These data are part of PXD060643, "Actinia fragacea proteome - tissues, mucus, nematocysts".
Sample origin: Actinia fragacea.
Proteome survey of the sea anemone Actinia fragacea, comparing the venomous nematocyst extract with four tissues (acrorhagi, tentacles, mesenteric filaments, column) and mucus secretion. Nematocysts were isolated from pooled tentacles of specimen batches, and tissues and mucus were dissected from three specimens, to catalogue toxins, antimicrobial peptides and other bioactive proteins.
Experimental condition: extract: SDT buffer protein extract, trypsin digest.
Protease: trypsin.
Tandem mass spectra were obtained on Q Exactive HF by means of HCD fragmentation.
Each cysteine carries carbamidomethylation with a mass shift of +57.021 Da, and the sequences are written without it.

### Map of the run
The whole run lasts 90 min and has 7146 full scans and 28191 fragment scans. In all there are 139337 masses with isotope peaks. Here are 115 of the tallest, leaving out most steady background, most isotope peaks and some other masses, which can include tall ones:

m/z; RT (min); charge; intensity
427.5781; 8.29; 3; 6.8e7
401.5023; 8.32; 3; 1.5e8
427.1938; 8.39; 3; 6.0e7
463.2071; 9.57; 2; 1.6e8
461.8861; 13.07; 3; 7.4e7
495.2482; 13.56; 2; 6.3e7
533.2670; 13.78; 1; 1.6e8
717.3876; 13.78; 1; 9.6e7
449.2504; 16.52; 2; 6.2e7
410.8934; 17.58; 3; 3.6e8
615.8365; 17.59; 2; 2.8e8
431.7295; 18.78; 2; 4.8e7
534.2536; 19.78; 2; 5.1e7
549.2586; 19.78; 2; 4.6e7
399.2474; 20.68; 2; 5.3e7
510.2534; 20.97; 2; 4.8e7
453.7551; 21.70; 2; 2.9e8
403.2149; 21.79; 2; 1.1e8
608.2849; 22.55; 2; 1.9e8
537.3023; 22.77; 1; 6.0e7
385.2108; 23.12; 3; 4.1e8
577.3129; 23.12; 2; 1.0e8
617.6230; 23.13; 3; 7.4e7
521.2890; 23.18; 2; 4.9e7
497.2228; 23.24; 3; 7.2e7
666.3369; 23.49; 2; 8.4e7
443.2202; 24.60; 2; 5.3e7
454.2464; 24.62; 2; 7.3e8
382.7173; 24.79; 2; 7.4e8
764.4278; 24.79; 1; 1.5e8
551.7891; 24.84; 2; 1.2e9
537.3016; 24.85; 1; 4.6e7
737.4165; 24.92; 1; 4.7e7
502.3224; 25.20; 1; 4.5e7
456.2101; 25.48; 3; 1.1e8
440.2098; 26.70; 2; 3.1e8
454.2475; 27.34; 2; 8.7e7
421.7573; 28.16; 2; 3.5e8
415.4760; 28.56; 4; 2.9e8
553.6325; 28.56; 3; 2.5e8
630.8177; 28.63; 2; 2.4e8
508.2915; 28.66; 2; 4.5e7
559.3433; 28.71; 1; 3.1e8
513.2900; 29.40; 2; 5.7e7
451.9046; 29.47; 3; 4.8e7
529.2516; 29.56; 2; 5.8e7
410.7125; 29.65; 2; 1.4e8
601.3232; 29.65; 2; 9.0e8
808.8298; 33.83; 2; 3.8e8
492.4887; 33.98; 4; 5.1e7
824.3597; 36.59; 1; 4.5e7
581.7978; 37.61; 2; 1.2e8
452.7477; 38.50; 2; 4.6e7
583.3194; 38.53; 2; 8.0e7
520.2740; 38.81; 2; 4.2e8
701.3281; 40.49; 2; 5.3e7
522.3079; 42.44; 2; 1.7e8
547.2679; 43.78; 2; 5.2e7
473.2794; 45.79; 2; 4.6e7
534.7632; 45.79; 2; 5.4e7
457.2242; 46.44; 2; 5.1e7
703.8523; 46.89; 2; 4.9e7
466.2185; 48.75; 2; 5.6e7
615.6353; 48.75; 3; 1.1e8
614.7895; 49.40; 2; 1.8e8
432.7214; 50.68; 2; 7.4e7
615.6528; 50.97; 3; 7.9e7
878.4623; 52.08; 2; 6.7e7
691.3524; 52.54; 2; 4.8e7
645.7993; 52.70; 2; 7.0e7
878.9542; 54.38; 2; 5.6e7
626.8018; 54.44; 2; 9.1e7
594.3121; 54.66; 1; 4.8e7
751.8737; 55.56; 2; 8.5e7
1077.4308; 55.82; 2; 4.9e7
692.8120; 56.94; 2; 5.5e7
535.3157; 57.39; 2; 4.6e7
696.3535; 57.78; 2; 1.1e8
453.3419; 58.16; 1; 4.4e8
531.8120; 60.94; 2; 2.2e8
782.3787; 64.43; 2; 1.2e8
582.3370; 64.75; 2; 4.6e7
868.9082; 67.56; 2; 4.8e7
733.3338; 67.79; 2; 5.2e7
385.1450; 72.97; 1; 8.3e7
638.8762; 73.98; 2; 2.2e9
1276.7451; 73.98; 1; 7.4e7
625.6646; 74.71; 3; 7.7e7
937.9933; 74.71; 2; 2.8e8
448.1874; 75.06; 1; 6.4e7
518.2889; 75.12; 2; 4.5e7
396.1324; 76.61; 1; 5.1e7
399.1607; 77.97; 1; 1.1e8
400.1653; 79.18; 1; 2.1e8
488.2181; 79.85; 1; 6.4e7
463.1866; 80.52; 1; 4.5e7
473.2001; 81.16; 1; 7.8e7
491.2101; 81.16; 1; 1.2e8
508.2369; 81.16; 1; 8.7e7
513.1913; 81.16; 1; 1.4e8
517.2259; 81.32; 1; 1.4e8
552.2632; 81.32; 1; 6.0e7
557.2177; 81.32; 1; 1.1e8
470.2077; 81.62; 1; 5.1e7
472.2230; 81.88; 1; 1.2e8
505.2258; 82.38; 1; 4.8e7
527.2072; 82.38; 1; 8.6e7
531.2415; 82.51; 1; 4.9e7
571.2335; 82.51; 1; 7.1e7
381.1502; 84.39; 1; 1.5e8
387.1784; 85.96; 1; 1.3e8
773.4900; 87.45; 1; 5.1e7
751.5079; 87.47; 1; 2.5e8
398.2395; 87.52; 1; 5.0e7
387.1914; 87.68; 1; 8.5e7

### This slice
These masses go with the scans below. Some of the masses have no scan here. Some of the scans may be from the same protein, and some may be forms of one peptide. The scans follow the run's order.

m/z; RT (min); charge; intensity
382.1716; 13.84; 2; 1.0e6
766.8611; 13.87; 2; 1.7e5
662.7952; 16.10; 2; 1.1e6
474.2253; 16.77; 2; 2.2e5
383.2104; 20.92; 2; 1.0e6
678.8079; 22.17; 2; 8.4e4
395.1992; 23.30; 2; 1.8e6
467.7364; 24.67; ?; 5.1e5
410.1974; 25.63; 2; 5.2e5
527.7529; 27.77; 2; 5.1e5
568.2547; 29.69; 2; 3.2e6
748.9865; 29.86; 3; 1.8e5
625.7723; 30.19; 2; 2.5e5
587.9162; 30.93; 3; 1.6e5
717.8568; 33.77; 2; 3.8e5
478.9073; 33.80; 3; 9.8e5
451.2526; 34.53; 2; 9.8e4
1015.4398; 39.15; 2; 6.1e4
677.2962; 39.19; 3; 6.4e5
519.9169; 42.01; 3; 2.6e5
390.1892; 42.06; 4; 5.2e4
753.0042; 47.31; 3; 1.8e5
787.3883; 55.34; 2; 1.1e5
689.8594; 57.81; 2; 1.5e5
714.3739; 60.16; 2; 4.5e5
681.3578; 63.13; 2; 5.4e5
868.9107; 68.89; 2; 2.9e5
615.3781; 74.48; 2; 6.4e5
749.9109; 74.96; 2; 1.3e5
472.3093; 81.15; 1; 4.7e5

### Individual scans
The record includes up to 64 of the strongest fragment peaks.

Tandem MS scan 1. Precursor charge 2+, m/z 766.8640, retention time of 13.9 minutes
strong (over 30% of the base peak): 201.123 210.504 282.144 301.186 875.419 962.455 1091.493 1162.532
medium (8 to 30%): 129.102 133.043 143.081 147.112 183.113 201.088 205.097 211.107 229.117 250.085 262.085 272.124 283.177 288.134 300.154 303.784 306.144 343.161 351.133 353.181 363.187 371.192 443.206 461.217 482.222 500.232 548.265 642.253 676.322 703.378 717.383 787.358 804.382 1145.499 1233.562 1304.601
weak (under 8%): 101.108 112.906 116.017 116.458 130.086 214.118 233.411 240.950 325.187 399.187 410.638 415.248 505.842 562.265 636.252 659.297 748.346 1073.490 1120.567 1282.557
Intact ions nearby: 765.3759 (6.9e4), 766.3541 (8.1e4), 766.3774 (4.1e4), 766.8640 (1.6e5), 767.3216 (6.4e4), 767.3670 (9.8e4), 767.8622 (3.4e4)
Matched peaks: imm K = 101.108, y_1-H2O = 129.102, y_1-NH3 = 130.086, internal AA = 143.081, y_1 = 147.112, internal AE = 201.088, a_2 = 201.123, b_2-H2O = 211.107, internal AAA = 214.118, b_2 = 229.117, internal AAE = 272.124, b_3-H2O = 282.144, b_3 = 300.154, internal AAAE = 343.161, b_4-H2O = 353.181, y_3 = 363.187, b_4 = 371.192, y_5 = 548.265, y_6-NH3 = 659.297, y_6 = 676.322, y_7-NH3 = 787.358, y_7 = 804.382, y_8 = 875.419, y_9 = 962.455, y_10-H2O = 1073.490, y_10 = 1091.493, y_11-NH3 = 1145.499, y_11 = 1162.532, y_12 = 1233.562, y_13 = 1304.601
Best match: EVAAAESAQQNASEK
Certainty: 0.99

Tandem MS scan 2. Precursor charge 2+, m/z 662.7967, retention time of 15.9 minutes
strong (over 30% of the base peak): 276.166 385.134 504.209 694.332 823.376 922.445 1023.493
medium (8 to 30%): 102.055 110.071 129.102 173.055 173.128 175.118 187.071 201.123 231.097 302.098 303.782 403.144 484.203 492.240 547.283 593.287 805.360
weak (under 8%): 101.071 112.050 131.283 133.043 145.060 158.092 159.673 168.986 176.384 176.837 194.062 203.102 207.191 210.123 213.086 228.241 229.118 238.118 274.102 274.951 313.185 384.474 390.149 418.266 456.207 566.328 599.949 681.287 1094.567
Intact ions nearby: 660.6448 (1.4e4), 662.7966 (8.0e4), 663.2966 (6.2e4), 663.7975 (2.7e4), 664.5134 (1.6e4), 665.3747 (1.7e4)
Matched peaks: imm E = 102.055, a_2 = 145.060, y_1-NH3 = 158.092, b_2 = 173.055, internal TV-CO = 173.128, y_1 = 175.118, internal GE = 187.071, internal TV = 201.123, internal TT = 203.102, internal ET-H2O = 213.086, internal VE = 229.118, internal ET = 231.097, a_3 = 274.102, y_2 = 276.166, b_3 = 302.098, b_4-H2O = 385.134, b_4 = 403.144, b_5-H2O = 484.203, y_4 = 492.240, y_5 = 593.287, y_6 = 694.332, y_7-H2O = 805.360, y_7 = 823.376, y_8 = 922.445, y_9 = 1023.493
Best match: DGETVETTTDTR
Certainty: 0.99

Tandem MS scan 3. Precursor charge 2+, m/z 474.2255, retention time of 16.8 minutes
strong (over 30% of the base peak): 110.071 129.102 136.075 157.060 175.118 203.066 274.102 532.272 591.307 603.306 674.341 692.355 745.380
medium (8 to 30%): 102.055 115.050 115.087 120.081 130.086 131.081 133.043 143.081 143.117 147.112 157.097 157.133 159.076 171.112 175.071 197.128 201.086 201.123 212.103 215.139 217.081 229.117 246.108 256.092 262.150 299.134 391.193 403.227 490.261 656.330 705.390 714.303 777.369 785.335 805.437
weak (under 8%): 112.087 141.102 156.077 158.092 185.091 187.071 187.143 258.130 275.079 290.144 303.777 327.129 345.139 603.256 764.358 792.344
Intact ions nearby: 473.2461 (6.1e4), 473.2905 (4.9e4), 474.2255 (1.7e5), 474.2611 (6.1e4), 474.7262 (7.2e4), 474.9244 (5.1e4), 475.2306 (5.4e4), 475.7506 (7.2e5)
Matched peaks: imm E = 102.055, imm R-NH3 = 112.087, internal AA-CO = 115.087, internal AA = 143.081, y_1-NH3 = 158.092, internal DA-CO = 159.076, a_2 = 175.071, y_1 = 175.118, internal DA = 187.071, internal AE = 201.086, internal LD-CO = 201.123, b_2 = 203.066, internal LD = 229.117, a_3 = 246.108, b_3-H2O = 256.092, b_3 = 274.102, y_2 = 290.144, b_4-H2O = 327.129, b_4 = 345.139, y_3 = 403.227, y_4 = 532.272, y_5 = 603.306, y_6-H2O = 656.330, y_6 = 674.341, y_7 = 745.380
Best match: SDAAAELDR
Certainty: 0.99

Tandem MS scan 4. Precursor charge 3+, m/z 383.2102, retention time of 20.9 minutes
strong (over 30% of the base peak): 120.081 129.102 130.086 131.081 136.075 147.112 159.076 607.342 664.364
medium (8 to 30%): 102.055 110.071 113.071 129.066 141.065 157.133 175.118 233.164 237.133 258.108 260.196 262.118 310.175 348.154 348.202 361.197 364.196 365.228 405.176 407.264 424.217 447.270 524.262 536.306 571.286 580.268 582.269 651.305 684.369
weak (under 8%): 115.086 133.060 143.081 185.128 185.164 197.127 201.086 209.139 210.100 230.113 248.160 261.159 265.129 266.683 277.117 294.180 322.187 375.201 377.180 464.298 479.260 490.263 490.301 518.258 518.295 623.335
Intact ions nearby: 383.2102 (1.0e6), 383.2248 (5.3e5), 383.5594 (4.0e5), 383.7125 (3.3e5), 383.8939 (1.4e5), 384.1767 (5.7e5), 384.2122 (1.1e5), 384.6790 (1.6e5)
Matched peaks: -
Best match: no peptide assigned
Seems to contain ions of: KVHVIFNYK, 3+, precursor 383.23. Ions: y_1 = 147.112, y_2 = 310.175, b_3 = 365.228, y_3 = 424.217, b_4 = 464.298, y_4 = 571.286, y_5 = 684.369

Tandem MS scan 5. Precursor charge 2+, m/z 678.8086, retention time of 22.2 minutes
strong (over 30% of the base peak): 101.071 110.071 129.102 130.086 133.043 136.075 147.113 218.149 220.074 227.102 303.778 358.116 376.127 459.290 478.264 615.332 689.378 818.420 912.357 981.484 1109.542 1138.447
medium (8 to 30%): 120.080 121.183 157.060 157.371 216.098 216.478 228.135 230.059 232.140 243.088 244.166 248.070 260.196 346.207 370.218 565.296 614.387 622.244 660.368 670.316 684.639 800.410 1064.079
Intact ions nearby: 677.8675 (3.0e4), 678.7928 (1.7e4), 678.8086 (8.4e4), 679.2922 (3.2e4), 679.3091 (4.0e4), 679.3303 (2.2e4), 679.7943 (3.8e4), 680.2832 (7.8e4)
Matched peaks: imm Q = 101.071, y_1-H2O = 129.102, y_1-NH3 = 130.086, a_1 = 133.043, imm Y = 136.075, y_1 = 147.113, internal SQ = 216.098, y_2 = 218.149, a_2 = 220.074, b_2-H2O = 230.059, b_2 = 248.070, y_3 = 346.207, b_3-H2O = 358.116, b_3 = 376.127, y_4 = 459.290, y_6 = 689.378, y_7-H2O = 800.410, y_7 = 818.420, y_8 = 981.484, y_9 = 1109.542
Best match: CSQYETEIQAK
Certainty: 0.99

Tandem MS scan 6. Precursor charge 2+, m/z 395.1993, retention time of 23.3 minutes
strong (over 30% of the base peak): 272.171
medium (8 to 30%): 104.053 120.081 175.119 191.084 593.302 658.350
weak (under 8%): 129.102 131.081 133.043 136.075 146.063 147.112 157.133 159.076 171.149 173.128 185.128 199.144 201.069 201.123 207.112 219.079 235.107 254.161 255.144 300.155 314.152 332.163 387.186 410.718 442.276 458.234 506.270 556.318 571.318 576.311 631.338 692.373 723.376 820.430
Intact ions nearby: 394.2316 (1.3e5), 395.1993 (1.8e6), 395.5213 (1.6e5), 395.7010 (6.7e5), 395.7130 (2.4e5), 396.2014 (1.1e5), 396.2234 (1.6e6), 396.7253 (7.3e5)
Matched peaks: imm M = 104.053, internal SA-CO = 131.081, internal AL-CO = 157.133, internal SA = 159.076, y_1 = 175.119, internal AL = 185.128, a_2 = 191.084, b_2-H2O = 201.069, b_2 = 219.079, y_2-H2O = 254.161, y_2-NH3 = 255.144, y_2 = 272.171, internal ALD = 300.155, internal SALD = 387.186, y_5 = 571.318, y_6 = 658.350
Best match: MSALDPR
Certainty: 0.70
Next best: MSLADPR (0.20)
Two adjacent residues could be the other way round.

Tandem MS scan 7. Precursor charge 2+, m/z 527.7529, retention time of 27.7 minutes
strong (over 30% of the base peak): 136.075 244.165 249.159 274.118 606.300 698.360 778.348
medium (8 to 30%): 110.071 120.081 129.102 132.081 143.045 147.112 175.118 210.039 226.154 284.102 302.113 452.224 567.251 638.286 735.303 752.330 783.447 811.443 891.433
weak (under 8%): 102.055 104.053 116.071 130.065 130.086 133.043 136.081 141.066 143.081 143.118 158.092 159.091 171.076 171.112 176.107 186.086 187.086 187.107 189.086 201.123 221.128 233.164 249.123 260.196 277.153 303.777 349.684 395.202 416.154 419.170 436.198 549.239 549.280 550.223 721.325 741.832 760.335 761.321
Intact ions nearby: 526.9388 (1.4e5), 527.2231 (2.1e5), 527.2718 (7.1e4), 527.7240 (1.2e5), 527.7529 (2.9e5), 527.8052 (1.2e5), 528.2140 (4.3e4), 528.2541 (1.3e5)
Matched peaks: imm C(cam) = 133.043, imm Y = 136.075, internal IG-CO = 143.118, y_1-NH3 = 158.092, internal IG = 171.112, y_1 = 175.118, a_2 = 249.159, b_2 = 277.153, y_3-NH3 = 419.170, y_3 = 436.198, y_4 = 549.280, y_5 = 606.300, y_6 = 721.325, y_7-H2O = 760.335, y_7-NH3 = 761.321, y_7 = 778.348, y_8 = 891.433
Best match: YIGDGITCR
Certainty: 0.99

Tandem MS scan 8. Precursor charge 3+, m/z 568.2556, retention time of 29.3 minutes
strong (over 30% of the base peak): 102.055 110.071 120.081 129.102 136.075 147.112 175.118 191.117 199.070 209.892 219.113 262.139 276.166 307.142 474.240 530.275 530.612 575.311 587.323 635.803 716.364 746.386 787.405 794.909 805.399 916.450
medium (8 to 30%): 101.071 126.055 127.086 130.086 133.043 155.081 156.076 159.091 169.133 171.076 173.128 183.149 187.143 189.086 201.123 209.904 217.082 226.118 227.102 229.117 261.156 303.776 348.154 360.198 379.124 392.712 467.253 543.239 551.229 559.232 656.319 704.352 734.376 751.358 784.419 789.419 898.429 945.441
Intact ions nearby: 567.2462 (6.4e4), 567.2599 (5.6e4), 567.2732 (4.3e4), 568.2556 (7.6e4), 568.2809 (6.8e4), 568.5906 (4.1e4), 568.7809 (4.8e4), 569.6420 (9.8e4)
Matched peaks: imm Q = 101.071, a_1 = 102.055, imm H = 110.071, imm F = 120.081, y_1-H2O = 129.102, y_1-NH3 = 130.086, y_1 = 147.112, y_3 2+ = 189.086, b_2-H2O = 199.070, b_2 = 217.082, y_2 = 262.139, y_11 2+ = 635.803, y_6 = 751.358, y_8 = 945.441
Best match: ESSEPEVGHFQVDDK
Certainty: 0.95

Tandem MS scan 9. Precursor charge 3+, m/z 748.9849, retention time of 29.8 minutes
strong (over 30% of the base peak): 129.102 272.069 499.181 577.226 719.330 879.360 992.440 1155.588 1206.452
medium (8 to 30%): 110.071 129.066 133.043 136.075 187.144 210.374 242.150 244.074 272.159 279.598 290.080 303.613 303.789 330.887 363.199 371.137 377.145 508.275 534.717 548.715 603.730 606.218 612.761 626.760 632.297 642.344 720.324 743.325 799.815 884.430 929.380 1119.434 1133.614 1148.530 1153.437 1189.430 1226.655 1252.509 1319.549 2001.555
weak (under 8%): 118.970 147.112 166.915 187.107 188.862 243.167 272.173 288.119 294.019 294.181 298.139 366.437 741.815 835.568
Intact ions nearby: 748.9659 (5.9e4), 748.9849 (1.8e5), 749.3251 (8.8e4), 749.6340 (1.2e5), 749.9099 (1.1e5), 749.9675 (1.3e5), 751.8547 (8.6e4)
Matched peaks: imm H = 110.071, imm C(cam) = 133.043, b_5 2+ = 303.613, y_3 = 363.199, b_6 2+ = 377.145, b_8 2+ = 499.181, b_9 2+ = 548.715, b_10 2+ = 577.226, b_5 = 606.218, b_11 2+ = 626.760, y_6 = 632.297, y_7 = 719.330, y_8 = 879.360, y_9 = 992.440, y_11 = 1148.530, b_10 = 1153.437, b_11 = 1252.509
Best match: HNCGHFEDVGVICSGPDSTR with an M+1 precursor
Certainty: 0.90

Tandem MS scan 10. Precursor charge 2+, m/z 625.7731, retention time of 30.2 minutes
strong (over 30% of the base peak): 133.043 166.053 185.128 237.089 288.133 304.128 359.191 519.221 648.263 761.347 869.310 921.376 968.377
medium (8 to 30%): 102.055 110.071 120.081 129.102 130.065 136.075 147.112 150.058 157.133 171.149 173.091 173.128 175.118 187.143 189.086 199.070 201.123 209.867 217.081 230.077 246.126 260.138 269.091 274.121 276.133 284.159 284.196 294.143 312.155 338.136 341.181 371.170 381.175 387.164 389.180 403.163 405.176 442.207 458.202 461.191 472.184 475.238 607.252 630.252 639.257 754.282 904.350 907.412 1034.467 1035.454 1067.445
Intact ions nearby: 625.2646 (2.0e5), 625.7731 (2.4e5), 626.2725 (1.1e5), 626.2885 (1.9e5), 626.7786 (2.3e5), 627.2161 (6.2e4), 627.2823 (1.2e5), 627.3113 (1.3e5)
Matched peaks: a_1 = 102.055, y_1-H2O = 129.102, imm C(cam) = 133.043, y_1 = 147.112, a_2 = 189.086, b_2-H2O = 199.070, b_2 = 217.081, b_3-H2O = 312.155, y_3-H2O = 341.181, y_3 = 359.191, y_6 2+ = 381.175, internal CLE = 403.163, y_7 2+ = 461.191, b_4-H2O = 472.184, y_4 = 519.221, y_5-H2O = 630.252, y_5 = 648.263, y_6 = 761.347, y_7-NH3 = 904.350, y_7 = 921.376, y_8 = 1034.467
Best match: ESICLECPDK
Certainty: 0.99

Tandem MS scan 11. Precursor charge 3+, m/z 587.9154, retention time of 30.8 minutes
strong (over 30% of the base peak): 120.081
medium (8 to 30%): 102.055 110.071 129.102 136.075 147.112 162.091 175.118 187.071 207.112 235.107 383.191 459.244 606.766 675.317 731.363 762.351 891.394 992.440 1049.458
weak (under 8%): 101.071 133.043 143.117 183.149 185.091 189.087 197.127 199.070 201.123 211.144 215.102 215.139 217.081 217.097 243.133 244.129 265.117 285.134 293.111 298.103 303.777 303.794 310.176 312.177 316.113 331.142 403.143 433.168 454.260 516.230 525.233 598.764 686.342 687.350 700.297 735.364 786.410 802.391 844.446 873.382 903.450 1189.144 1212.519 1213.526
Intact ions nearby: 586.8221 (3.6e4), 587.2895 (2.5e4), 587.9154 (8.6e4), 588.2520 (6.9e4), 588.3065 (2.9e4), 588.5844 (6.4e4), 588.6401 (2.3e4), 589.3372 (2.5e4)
Matched peaks: imm E = 102.055, imm H = 110.071, imm F = 120.081, imm Y = 136.075, y_1 = 175.118, internal EG = 187.071, internal SE-CO = 189.087, internal SE-H2O = 199.070, a_2 = 207.112, internal SE = 217.081, b_2-H2O = 217.097, b_2 = 235.107, internal EY-CO = 265.117, internal FH = 285.134, internal EY = 293.111, internal EGE-H2O = 298.103, y_2 = 312.177, internal EGE = 316.113, internal SEGE = 403.143, y_3 = 459.244, y_9-H2O 2+ = 516.230, y_9 2+ = 525.233, y_10 2+ = 606.766, y_5 = 675.317, y_6 = 762.351, y_7-H2O = 873.382, y_7 = 891.394, y_8 = 992.440, y_9 = 1049.458, y_10 = 1212.519, y_10 iso1 = 1213.526
Best match: FSEGEYGTESSEFHR
Certainty: 0.99

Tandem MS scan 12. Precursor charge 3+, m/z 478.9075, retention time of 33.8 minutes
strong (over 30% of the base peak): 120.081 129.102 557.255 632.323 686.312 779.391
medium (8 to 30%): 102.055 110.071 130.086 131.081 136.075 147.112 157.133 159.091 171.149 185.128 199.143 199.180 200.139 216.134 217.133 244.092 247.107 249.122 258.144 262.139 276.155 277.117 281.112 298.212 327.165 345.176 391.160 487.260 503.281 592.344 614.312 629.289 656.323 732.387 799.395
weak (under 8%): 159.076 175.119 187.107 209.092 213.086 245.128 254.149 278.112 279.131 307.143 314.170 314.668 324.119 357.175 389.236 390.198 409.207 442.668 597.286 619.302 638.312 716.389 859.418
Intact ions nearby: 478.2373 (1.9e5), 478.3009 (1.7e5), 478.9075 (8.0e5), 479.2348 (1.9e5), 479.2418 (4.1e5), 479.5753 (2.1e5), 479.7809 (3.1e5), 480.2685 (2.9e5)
Matched peaks: imm E = 102.055, imm F = 120.081, y_1-H2O = 129.102, y_1-NH3 = 130.086, y_1 = 147.112, internal PD = 213.086, b_2 = 216.134, internal EN = 244.092, internal FE-CO = 249.122, y_2-H2O = 258.144, y_2 = 276.155, internal FE = 277.117, b_5 2+ = 279.131, b_3-H2O = 327.165, b_3 = 345.176, internal ENI = 357.175, y_3 = 389.236, y_6 2+ = 390.198, internal FEN = 391.160, y_4 = 503.281, b_5 = 557.255, y_5-H2O = 614.312, y_5 = 632.323, b_6-H2O = 638.312, b_6 = 656.323, y_6 = 779.391
Best match: SKEPDVFENIEK
Certainty: 0.99

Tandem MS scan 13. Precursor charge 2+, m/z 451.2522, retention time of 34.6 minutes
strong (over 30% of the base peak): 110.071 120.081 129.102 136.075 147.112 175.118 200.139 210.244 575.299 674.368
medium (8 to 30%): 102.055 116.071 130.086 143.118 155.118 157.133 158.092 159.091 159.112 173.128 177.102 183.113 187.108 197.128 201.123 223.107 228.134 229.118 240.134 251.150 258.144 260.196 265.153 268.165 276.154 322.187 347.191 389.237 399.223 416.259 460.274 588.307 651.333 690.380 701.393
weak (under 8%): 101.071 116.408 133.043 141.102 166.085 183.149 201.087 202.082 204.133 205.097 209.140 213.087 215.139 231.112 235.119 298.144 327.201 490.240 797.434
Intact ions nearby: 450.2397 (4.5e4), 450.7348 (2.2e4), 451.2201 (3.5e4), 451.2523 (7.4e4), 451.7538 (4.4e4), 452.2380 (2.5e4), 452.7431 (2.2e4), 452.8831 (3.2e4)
Matched peaks: imm E = 102.055, y_1-H2O = 129.102, y_1-NH3 = 130.086, y_1 = 147.112, a_2 = 200.139, b_2 = 228.134, y_2-H2O = 258.144, y_2 = 276.154, b_3 = 327.201, y_3 = 347.191, internal VDLA = 399.223, y_4 = 460.274, y_5 = 575.299, y_6 = 674.368
Best match: NLVDLAEK
Certainty: 0.99

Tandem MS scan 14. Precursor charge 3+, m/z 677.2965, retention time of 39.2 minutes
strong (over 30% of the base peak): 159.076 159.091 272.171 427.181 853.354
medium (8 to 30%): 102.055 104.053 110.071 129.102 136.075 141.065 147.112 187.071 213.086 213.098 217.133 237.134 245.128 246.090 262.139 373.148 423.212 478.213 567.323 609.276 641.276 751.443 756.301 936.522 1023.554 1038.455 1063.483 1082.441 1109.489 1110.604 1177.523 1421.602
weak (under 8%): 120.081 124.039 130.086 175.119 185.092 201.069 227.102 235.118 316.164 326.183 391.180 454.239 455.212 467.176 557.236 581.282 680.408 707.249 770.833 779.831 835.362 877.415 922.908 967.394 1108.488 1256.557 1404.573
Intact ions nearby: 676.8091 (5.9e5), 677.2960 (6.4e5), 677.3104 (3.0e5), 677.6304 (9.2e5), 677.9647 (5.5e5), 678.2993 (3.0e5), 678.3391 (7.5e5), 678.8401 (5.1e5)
Matched peaks: imm E = 102.055, imm H = 110.071, y_1-H2O = 129.102, y_1-NH3 = 130.086, imm Y = 136.075, y_1 = 147.112, a_2 = 159.076, imm W = 159.091, internal PD-CO = 185.092, b_2 = 187.071, internal PD = 213.086, internal PE = 227.102, internal HP = 235.118, internal VH = 237.134, y_2 = 262.139, b_3 = 373.148, y_3 = 391.180, internal WVH = 423.212, y_7 2+ = 427.181, internal PEID = 455.212, y_4 = 478.213, a_5 = 581.282, b_5 = 609.276, y_5 = 641.276, internal PDYSED = 707.249, y_6 = 756.301, y_13-H2O 2+ = 770.833, y_13 2+ = 779.831, y_7 = 853.354, y_8 = 967.394, b_9 = 1063.483, b_10 = 1177.523, b_11-H2O = 1256.557, y_12-NH3 = 1404.573, y_12 = 1421.602
Best match: GEWVHPEIDNPDYSEDK
Certainty: 0.99

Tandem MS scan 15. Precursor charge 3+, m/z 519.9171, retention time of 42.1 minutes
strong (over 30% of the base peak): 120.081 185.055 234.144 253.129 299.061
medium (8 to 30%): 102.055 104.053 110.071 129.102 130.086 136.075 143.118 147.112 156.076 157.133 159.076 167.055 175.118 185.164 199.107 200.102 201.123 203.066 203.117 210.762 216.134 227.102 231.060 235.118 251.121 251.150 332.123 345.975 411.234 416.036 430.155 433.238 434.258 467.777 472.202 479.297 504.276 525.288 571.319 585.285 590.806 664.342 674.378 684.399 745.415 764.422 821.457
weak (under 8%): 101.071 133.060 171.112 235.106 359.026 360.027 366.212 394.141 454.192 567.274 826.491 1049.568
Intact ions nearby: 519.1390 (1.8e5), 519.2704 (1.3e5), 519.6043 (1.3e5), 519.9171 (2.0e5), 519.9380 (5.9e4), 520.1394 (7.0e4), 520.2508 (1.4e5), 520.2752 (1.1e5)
Matched peaks: imm M = 104.053, imm H = 110.071, imm F = 120.081, y_1-H2O = 129.102, y_1-NH3 = 130.086, y_1 = 147.112, a_2 = 203.066, y_2-H2O = 216.134, b_2 = 231.060, y_2 = 234.144, internal DFM = 394.141, y_7 2+ = 411.234, y_4 = 434.258, y_8 2+ = 467.777, y_9 2+ = 525.288, y_5 = 571.319, y_10 2+ = 590.806, y_11 2+ = 664.342, y_6 = 684.399, y_7 = 821.457, y_9 = 1049.568
Best match: DDFMDIHIHTVSK
Certainty: 0.99
Probably co-isolated: QIDDLPEAGIASQAK, 3+, precursor 519.27. Ions: y_4 = 433.238, b_4 = 472.202, y_5 = 504.276, b_5 = 585.285, y_7 = 674.378, y_8 = 745.415

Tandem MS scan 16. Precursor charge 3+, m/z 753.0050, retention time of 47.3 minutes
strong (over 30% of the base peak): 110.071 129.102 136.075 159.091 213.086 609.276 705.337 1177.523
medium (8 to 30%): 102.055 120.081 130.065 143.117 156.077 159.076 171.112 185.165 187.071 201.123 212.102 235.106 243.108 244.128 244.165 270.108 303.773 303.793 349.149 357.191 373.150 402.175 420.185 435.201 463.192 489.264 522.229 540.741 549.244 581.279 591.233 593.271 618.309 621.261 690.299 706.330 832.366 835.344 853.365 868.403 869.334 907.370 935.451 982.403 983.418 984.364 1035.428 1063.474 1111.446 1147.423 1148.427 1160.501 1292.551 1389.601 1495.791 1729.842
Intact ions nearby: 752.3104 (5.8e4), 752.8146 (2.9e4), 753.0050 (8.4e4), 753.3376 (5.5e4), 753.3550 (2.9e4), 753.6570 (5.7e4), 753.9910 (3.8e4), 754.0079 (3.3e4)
Compared with scan 14, the neutral mass is about 227.13 Da heavier. Recurring here: scan 14's b_2, b_3, b_5, b_9 and b_10. Shifted by that mass: scan 14's y_2 to 489.264 (y_4 here), y_3 to 618.309 (y_5 here), y_4 to 705.337 (y_6 here), y_5 to 868.403 (y_7 here), y_6 to 983.418 (y_8 here).
Matched peaks: imm E = 102.055, imm H = 110.071, imm Y = 136.075, a_2 = 159.076, imm W = 159.091, b_2 = 187.071, internal NP = 212.102, internal PD = 213.086, internal DK = 244.128, b_3 = 373.150, y_4 = 489.264, y_9 2+ = 540.741, a_5 = 581.279, b_5 = 609.276, y_5 = 618.309, y_6 = 705.337, b_6 = 706.330, y_7 = 868.403, y_8 = 983.418, b_9 = 1063.474, b_10-NH3 = 1160.501, b_10 = 1177.523, b_12 = 1389.601
Best match: GEWVHPEIDNPDYSEDKNL
Certainty: 0.99

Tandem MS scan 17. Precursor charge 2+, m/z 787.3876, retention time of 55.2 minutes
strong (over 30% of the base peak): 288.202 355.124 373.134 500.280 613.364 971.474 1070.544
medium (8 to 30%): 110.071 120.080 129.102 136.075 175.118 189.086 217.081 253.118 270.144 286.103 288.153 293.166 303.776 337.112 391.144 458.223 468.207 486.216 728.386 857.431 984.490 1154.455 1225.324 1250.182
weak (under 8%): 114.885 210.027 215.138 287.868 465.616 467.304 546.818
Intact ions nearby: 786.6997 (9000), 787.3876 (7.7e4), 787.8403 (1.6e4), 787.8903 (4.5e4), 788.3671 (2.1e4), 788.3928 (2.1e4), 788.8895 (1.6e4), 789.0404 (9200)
Matched peaks: y_1 = 175.118, a_2 = 189.086, b_2 = 217.081, internal SSI-H2O = 270.144, b_3-H2O = 286.103, internal SSI = 288.153, y_2 = 288.202, b_4-H2O = 373.134, b_4 = 391.144, b_5-H2O = 486.216, y_4 = 500.280, y_5 = 613.364, y_6 = 728.386, y_7 = 857.431, y_8 = 971.474, y_9 = 1070.544
Best match: DTSSIVNEDLPDIR
Certainty: 0.99

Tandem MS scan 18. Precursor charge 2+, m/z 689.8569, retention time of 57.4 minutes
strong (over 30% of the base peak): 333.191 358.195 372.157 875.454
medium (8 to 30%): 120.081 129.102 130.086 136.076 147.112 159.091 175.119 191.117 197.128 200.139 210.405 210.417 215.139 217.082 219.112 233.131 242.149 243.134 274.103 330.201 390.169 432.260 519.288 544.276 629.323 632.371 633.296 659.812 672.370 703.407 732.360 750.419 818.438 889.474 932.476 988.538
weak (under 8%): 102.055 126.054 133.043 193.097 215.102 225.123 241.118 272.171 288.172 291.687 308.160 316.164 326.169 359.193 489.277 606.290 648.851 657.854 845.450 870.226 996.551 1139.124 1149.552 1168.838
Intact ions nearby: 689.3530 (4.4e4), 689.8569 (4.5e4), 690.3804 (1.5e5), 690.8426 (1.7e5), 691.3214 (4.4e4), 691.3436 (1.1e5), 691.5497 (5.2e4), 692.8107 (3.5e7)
Matched peaks: a_1 = 102.055, y_1 = 175.119, a_2 = 215.139, b_2-H2O = 225.123, b_2 = 243.134, b_3-CH4SO = 326.169, b_3-H2O = 372.157, b_3 = 390.169, y_4 = 432.260, y_5 = 519.288, y_6 = 632.371, y_7 = 703.407, y_8 = 818.438, y_9 = 875.454, y_10 = 988.538
Best match: ELM[Oxidation]LGDALSAVSR with an M+1 precursor
Certainty: 0.99

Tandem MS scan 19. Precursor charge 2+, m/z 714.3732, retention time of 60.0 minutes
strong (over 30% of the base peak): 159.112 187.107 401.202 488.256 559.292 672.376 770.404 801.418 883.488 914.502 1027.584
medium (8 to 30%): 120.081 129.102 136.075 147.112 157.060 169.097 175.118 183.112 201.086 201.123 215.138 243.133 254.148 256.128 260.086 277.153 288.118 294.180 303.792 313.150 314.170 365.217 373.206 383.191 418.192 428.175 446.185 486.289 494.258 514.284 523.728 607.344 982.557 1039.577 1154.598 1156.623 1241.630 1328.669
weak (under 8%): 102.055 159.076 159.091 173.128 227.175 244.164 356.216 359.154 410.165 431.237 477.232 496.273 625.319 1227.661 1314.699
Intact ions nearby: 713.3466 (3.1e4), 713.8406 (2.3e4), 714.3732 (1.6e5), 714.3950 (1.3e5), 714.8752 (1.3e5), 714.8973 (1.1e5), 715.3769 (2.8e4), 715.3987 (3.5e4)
Matched peaks: imm E = 102.055, imm F = 120.081, y_1-H2O = 129.102, imm Y = 136.075, y_1 = 147.112, a_2 = 159.112, b_2-H2O = 169.097, b_2 = 187.107, b_3-H2O = 256.128, internal SDG = 260.086, y_2-NH3 = 277.153, y_2 = 294.180, internal IEA = 314.170, internal SDGV = 359.154, y_3 = 365.217, a_5 = 418.192, b_5-H2O = 428.175, b_5 = 446.185, y_4-NH3 = 477.232, y_4 = 494.258, y_5 = 607.344, y_6 = 770.404, y_7 = 883.488, y_8 = 982.557, y_9 = 1039.577, y_10 = 1154.598, y_11 = 1241.630, y_12 = 1328.669
Best match: VSSDGVLYIEAFK
Certainty: 0.99

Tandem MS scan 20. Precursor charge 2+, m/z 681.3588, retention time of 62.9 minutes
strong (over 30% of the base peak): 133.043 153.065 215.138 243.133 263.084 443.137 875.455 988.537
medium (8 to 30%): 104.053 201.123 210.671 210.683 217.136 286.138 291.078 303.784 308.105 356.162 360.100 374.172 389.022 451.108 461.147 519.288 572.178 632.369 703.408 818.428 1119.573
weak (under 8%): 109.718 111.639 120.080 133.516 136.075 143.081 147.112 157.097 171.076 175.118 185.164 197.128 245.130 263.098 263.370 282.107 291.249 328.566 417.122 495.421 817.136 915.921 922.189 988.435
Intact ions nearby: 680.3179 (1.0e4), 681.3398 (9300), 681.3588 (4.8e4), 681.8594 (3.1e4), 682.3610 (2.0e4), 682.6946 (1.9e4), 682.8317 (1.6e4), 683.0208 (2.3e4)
Matched peaks: imm M = 104.053, y_1 = 175.118, internal LS = 201.123, a_2 = 215.138, internal LM-CO = 217.136, b_2 = 243.133, internal LM = 245.130, internal LGD = 286.138, b_3-H2O = 356.162, b_3 = 374.172, y_5 = 519.288, y_6 = 632.369, y_7 = 703.408, y_8 = 818.428, y_9 = 875.455, y_10 = 988.537, y_11 = 1119.573
Best match: ELMLGDALSAVSR
Certainty: 0.99

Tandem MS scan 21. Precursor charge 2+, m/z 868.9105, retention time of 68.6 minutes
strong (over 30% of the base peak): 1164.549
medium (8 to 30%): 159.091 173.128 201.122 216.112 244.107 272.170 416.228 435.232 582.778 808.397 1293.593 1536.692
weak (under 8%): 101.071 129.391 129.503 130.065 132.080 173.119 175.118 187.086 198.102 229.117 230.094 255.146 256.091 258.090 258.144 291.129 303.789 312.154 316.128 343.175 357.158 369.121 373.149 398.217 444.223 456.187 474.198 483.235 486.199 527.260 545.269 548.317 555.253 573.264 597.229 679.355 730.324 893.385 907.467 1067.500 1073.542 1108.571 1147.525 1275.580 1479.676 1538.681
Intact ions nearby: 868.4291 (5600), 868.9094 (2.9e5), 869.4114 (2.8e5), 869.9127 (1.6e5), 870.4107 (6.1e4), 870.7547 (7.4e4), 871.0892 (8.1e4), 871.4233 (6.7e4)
Matched peaks: -
Best match: no reliable match

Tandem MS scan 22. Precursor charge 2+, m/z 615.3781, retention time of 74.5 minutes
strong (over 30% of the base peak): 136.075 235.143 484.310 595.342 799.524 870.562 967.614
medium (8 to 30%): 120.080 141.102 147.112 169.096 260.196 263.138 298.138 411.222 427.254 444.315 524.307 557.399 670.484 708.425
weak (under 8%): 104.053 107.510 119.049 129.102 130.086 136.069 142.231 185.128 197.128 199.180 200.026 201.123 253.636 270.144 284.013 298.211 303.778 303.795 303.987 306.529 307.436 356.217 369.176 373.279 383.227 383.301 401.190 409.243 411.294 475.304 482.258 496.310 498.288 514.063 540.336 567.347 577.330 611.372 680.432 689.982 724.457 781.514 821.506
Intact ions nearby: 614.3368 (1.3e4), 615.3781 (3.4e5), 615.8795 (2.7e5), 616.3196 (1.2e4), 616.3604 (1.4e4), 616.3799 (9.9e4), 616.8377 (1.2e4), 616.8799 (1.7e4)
Matched peaks: y_1-H2O = 129.102, y_1-NH3 = 130.086, imm Y = 136.075, internal PA-CO = 141.102, y_1 = 147.112, internal PA = 169.096, internal LA = 185.128, internal VP = 197.128, a_2 = 235.143, y_2 = 260.196, b_2 = 263.138, internal PAE = 298.138, internal LLA = 298.211, internal ELL = 356.217, y_3 = 373.279, internal PAEL = 411.222, internal LLAI = 411.294, internal AELL = 427.254, y_4 = 444.315, y_9-H2O 2+ = 475.304, y_9 2+ = 484.310, internal PAELL = 524.307, y_5 = 557.399, internal PAELLA = 595.342, y_6 = 670.484, y_7-H2O = 781.514, y_7 = 799.524, y_8 = 870.562, y_9 = 967.614
Best match: YVPAELLAILK
Certainty: 0.99

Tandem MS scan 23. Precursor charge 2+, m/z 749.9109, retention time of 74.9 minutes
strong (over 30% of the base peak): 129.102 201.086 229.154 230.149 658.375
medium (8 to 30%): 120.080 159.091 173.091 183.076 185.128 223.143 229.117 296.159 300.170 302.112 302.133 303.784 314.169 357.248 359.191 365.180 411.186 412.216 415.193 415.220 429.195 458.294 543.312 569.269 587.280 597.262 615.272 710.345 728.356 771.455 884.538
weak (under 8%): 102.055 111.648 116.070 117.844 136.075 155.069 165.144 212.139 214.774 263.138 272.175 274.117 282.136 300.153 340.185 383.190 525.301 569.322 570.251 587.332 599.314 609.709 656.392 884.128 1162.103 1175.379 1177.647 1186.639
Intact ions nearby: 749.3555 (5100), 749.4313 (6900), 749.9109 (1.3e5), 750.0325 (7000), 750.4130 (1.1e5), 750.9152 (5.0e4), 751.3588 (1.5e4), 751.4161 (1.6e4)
Matched peaks: a_1 = 102.055, imm W = 159.091, a_2 = 173.091, b_2-H2O = 183.076, internal AL = 185.128, b_2 = 201.086, internal TK-H2O = 212.139, internal LD = 229.117, y_2 = 229.154, internal TK = 230.149, internal WL-CO = 272.175, internal DW-CO = 274.117, b_3-H2O = 296.159, internal ALD = 300.153, internal WL = 300.170, internal DW = 302.112, internal AET = 302.133, b_3 = 314.169, y_3 = 357.248, internal ETK = 359.191, b_4-H2O = 411.186, internal LDW = 415.193, b_4 = 429.195, y_4 = 458.294, y_5-H2O = 569.322, a_5 = 587.280, y_5 = 587.332, b_5-H2O = 597.262, b_5 = 615.272, y_6 = 658.375, b_6-H2O = 710.345, b_6 = 728.356, y_7 = 771.455, y_8 = 884.538
Best match: EALDWLIAETKPL
Certainty: 0.99

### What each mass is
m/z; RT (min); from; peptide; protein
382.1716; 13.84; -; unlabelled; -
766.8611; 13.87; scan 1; EVAAAESAQQNASEK; Sorting nexin (A0A6P8IHR3)
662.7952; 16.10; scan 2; DGETVETTTDTR; Ankyrin-3-like (A0A6P8H994)
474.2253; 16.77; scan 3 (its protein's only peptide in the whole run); SDAAAELDR; Dynein light intermediate chain (A0A6P8I6Q0) (rests on one peptide)
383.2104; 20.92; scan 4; unlabelled; -
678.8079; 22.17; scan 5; CSQYETEIQAK; CAP-Gly domain-containing linker protein 1-like (A0A6P8I5A1)
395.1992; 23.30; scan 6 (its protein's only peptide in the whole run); MSALDPR (uncertain); Uncharacterized protein LOC116303466 isoform X1 (A0A6P8IPB2), if the peptide is right (rests on one peptide)
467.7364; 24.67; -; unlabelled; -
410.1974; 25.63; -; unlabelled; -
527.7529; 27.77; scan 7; YIGDGITCR; Deleted in malignant brain tumors 1 protein-like (A0A6P8IDD0)
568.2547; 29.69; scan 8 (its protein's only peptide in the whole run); ESSEPEVGHFQVDDK; Uncharacterized protein LOC116292248 (A0A6P8HRW4) (rests on one peptide)
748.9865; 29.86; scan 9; HNCGHFEDVGVICSGPDSTR with an M+1 precursor; Deleted in malignant brain tumors 1 protein-like (A0A6P8IDD0)
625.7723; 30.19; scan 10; ESICLECPDK; Deleted in malignant brain tumors 1 protein-like (A0A6P8IDD0)
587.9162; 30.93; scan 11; FSEGEYGTESSEFHR; Heat shock protein beta-6-like (A0A6P8IQR8)
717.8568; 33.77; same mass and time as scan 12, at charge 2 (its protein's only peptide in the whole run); SKEPDVFENIEK; Metalloendopeptidase (A0A6P8HTF8) (rests on one peptide)
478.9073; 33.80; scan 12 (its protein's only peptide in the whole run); SKEPDVFENIEK; Metalloendopeptidase (A0A6P8HTF8) (rests on one peptide)
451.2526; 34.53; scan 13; NLVDLAEK; CAP-Gly domain-containing linker protein 1-like (A0A6P8I5A1)
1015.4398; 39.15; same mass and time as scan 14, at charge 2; GEWVHPEIDNPDYSEDK; Calreticulin (A0A6P8J0L6)
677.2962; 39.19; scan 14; GEWVHPEIDNPDYSEDK; Calreticulin (A0A6P8J0L6)
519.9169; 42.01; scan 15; DDFMDIHIHTVSK; Deleted in malignant brain tumors 1 protein-like (A0A6P8IDD0)
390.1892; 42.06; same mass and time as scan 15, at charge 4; DDFMDIHIHTVSK; Deleted in malignant brain tumors 1 protein-like (A0A6P8IDD0)
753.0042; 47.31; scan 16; GEWVHPEIDNPDYSEDKNL; Calreticulin (A0A6P8J0L6)
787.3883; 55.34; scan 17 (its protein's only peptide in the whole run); DTSSIVNEDLPDIR; Adhesive plaque matrix protein 2-like (A0A6P8IG08) (rests on one peptide)
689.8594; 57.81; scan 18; ELM[Oxidation]LGDALSAVSR with an M+1 precursor; Deleted in malignant brain tumors 1 protein-like (A0A6P8IDD0)
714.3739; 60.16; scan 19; VSSDGVLYIEAFK; Heat shock protein beta-6-like (A0A6P8IQR8)
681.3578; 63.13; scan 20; ELMLGDALSAVSR; Deleted in malignant brain tumors 1 protein-like (A0A6P8IDD0)
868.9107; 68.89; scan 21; unlabelled; -
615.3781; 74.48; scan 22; YVPAELLAILK; Bleomycin hydrolase (A0A6P8I4L2)
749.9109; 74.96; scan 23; EALDWLIAETKPL; Xaa-Pro aminopeptidase 1-like isoform X1 (A0A6P8I7U4)
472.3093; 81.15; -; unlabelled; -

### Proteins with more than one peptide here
- Scans 5 and 13: 2 peptides of CAP-Gly domain-containing linker protein 1-like (LOC116296118, A0A6P8I5A1, Actinia tenebrosa). These scans cover residues 469-476 and 1013-1023 of its 1427 residues.
- Scans 7, 9, 10, 15, 18 and 20: 5 peptides of Deleted in malignant brain tumors 1 protein-like (LOC116299620, A0A6P8IDD0, Actinia tenebrosa). These scans cover residues 40-52, 172-184, 221-240 and 1471-1489 of its 1963 residues.
- Scans 11 and 19: 2 peptides of Heat shock protein beta-6-like (LOC116303826, A0A6P8IQR8, Actinia tenebrosa). These scans cover residues 37-51 and 68-80 of its 198 residues.
- Scans 14 and 16: 2 peptides of Calreticulin (LOC116307343, A0A6P8J0L6, Actinia tenebrosa). These scans cover residues 286-304 of its 439 residues.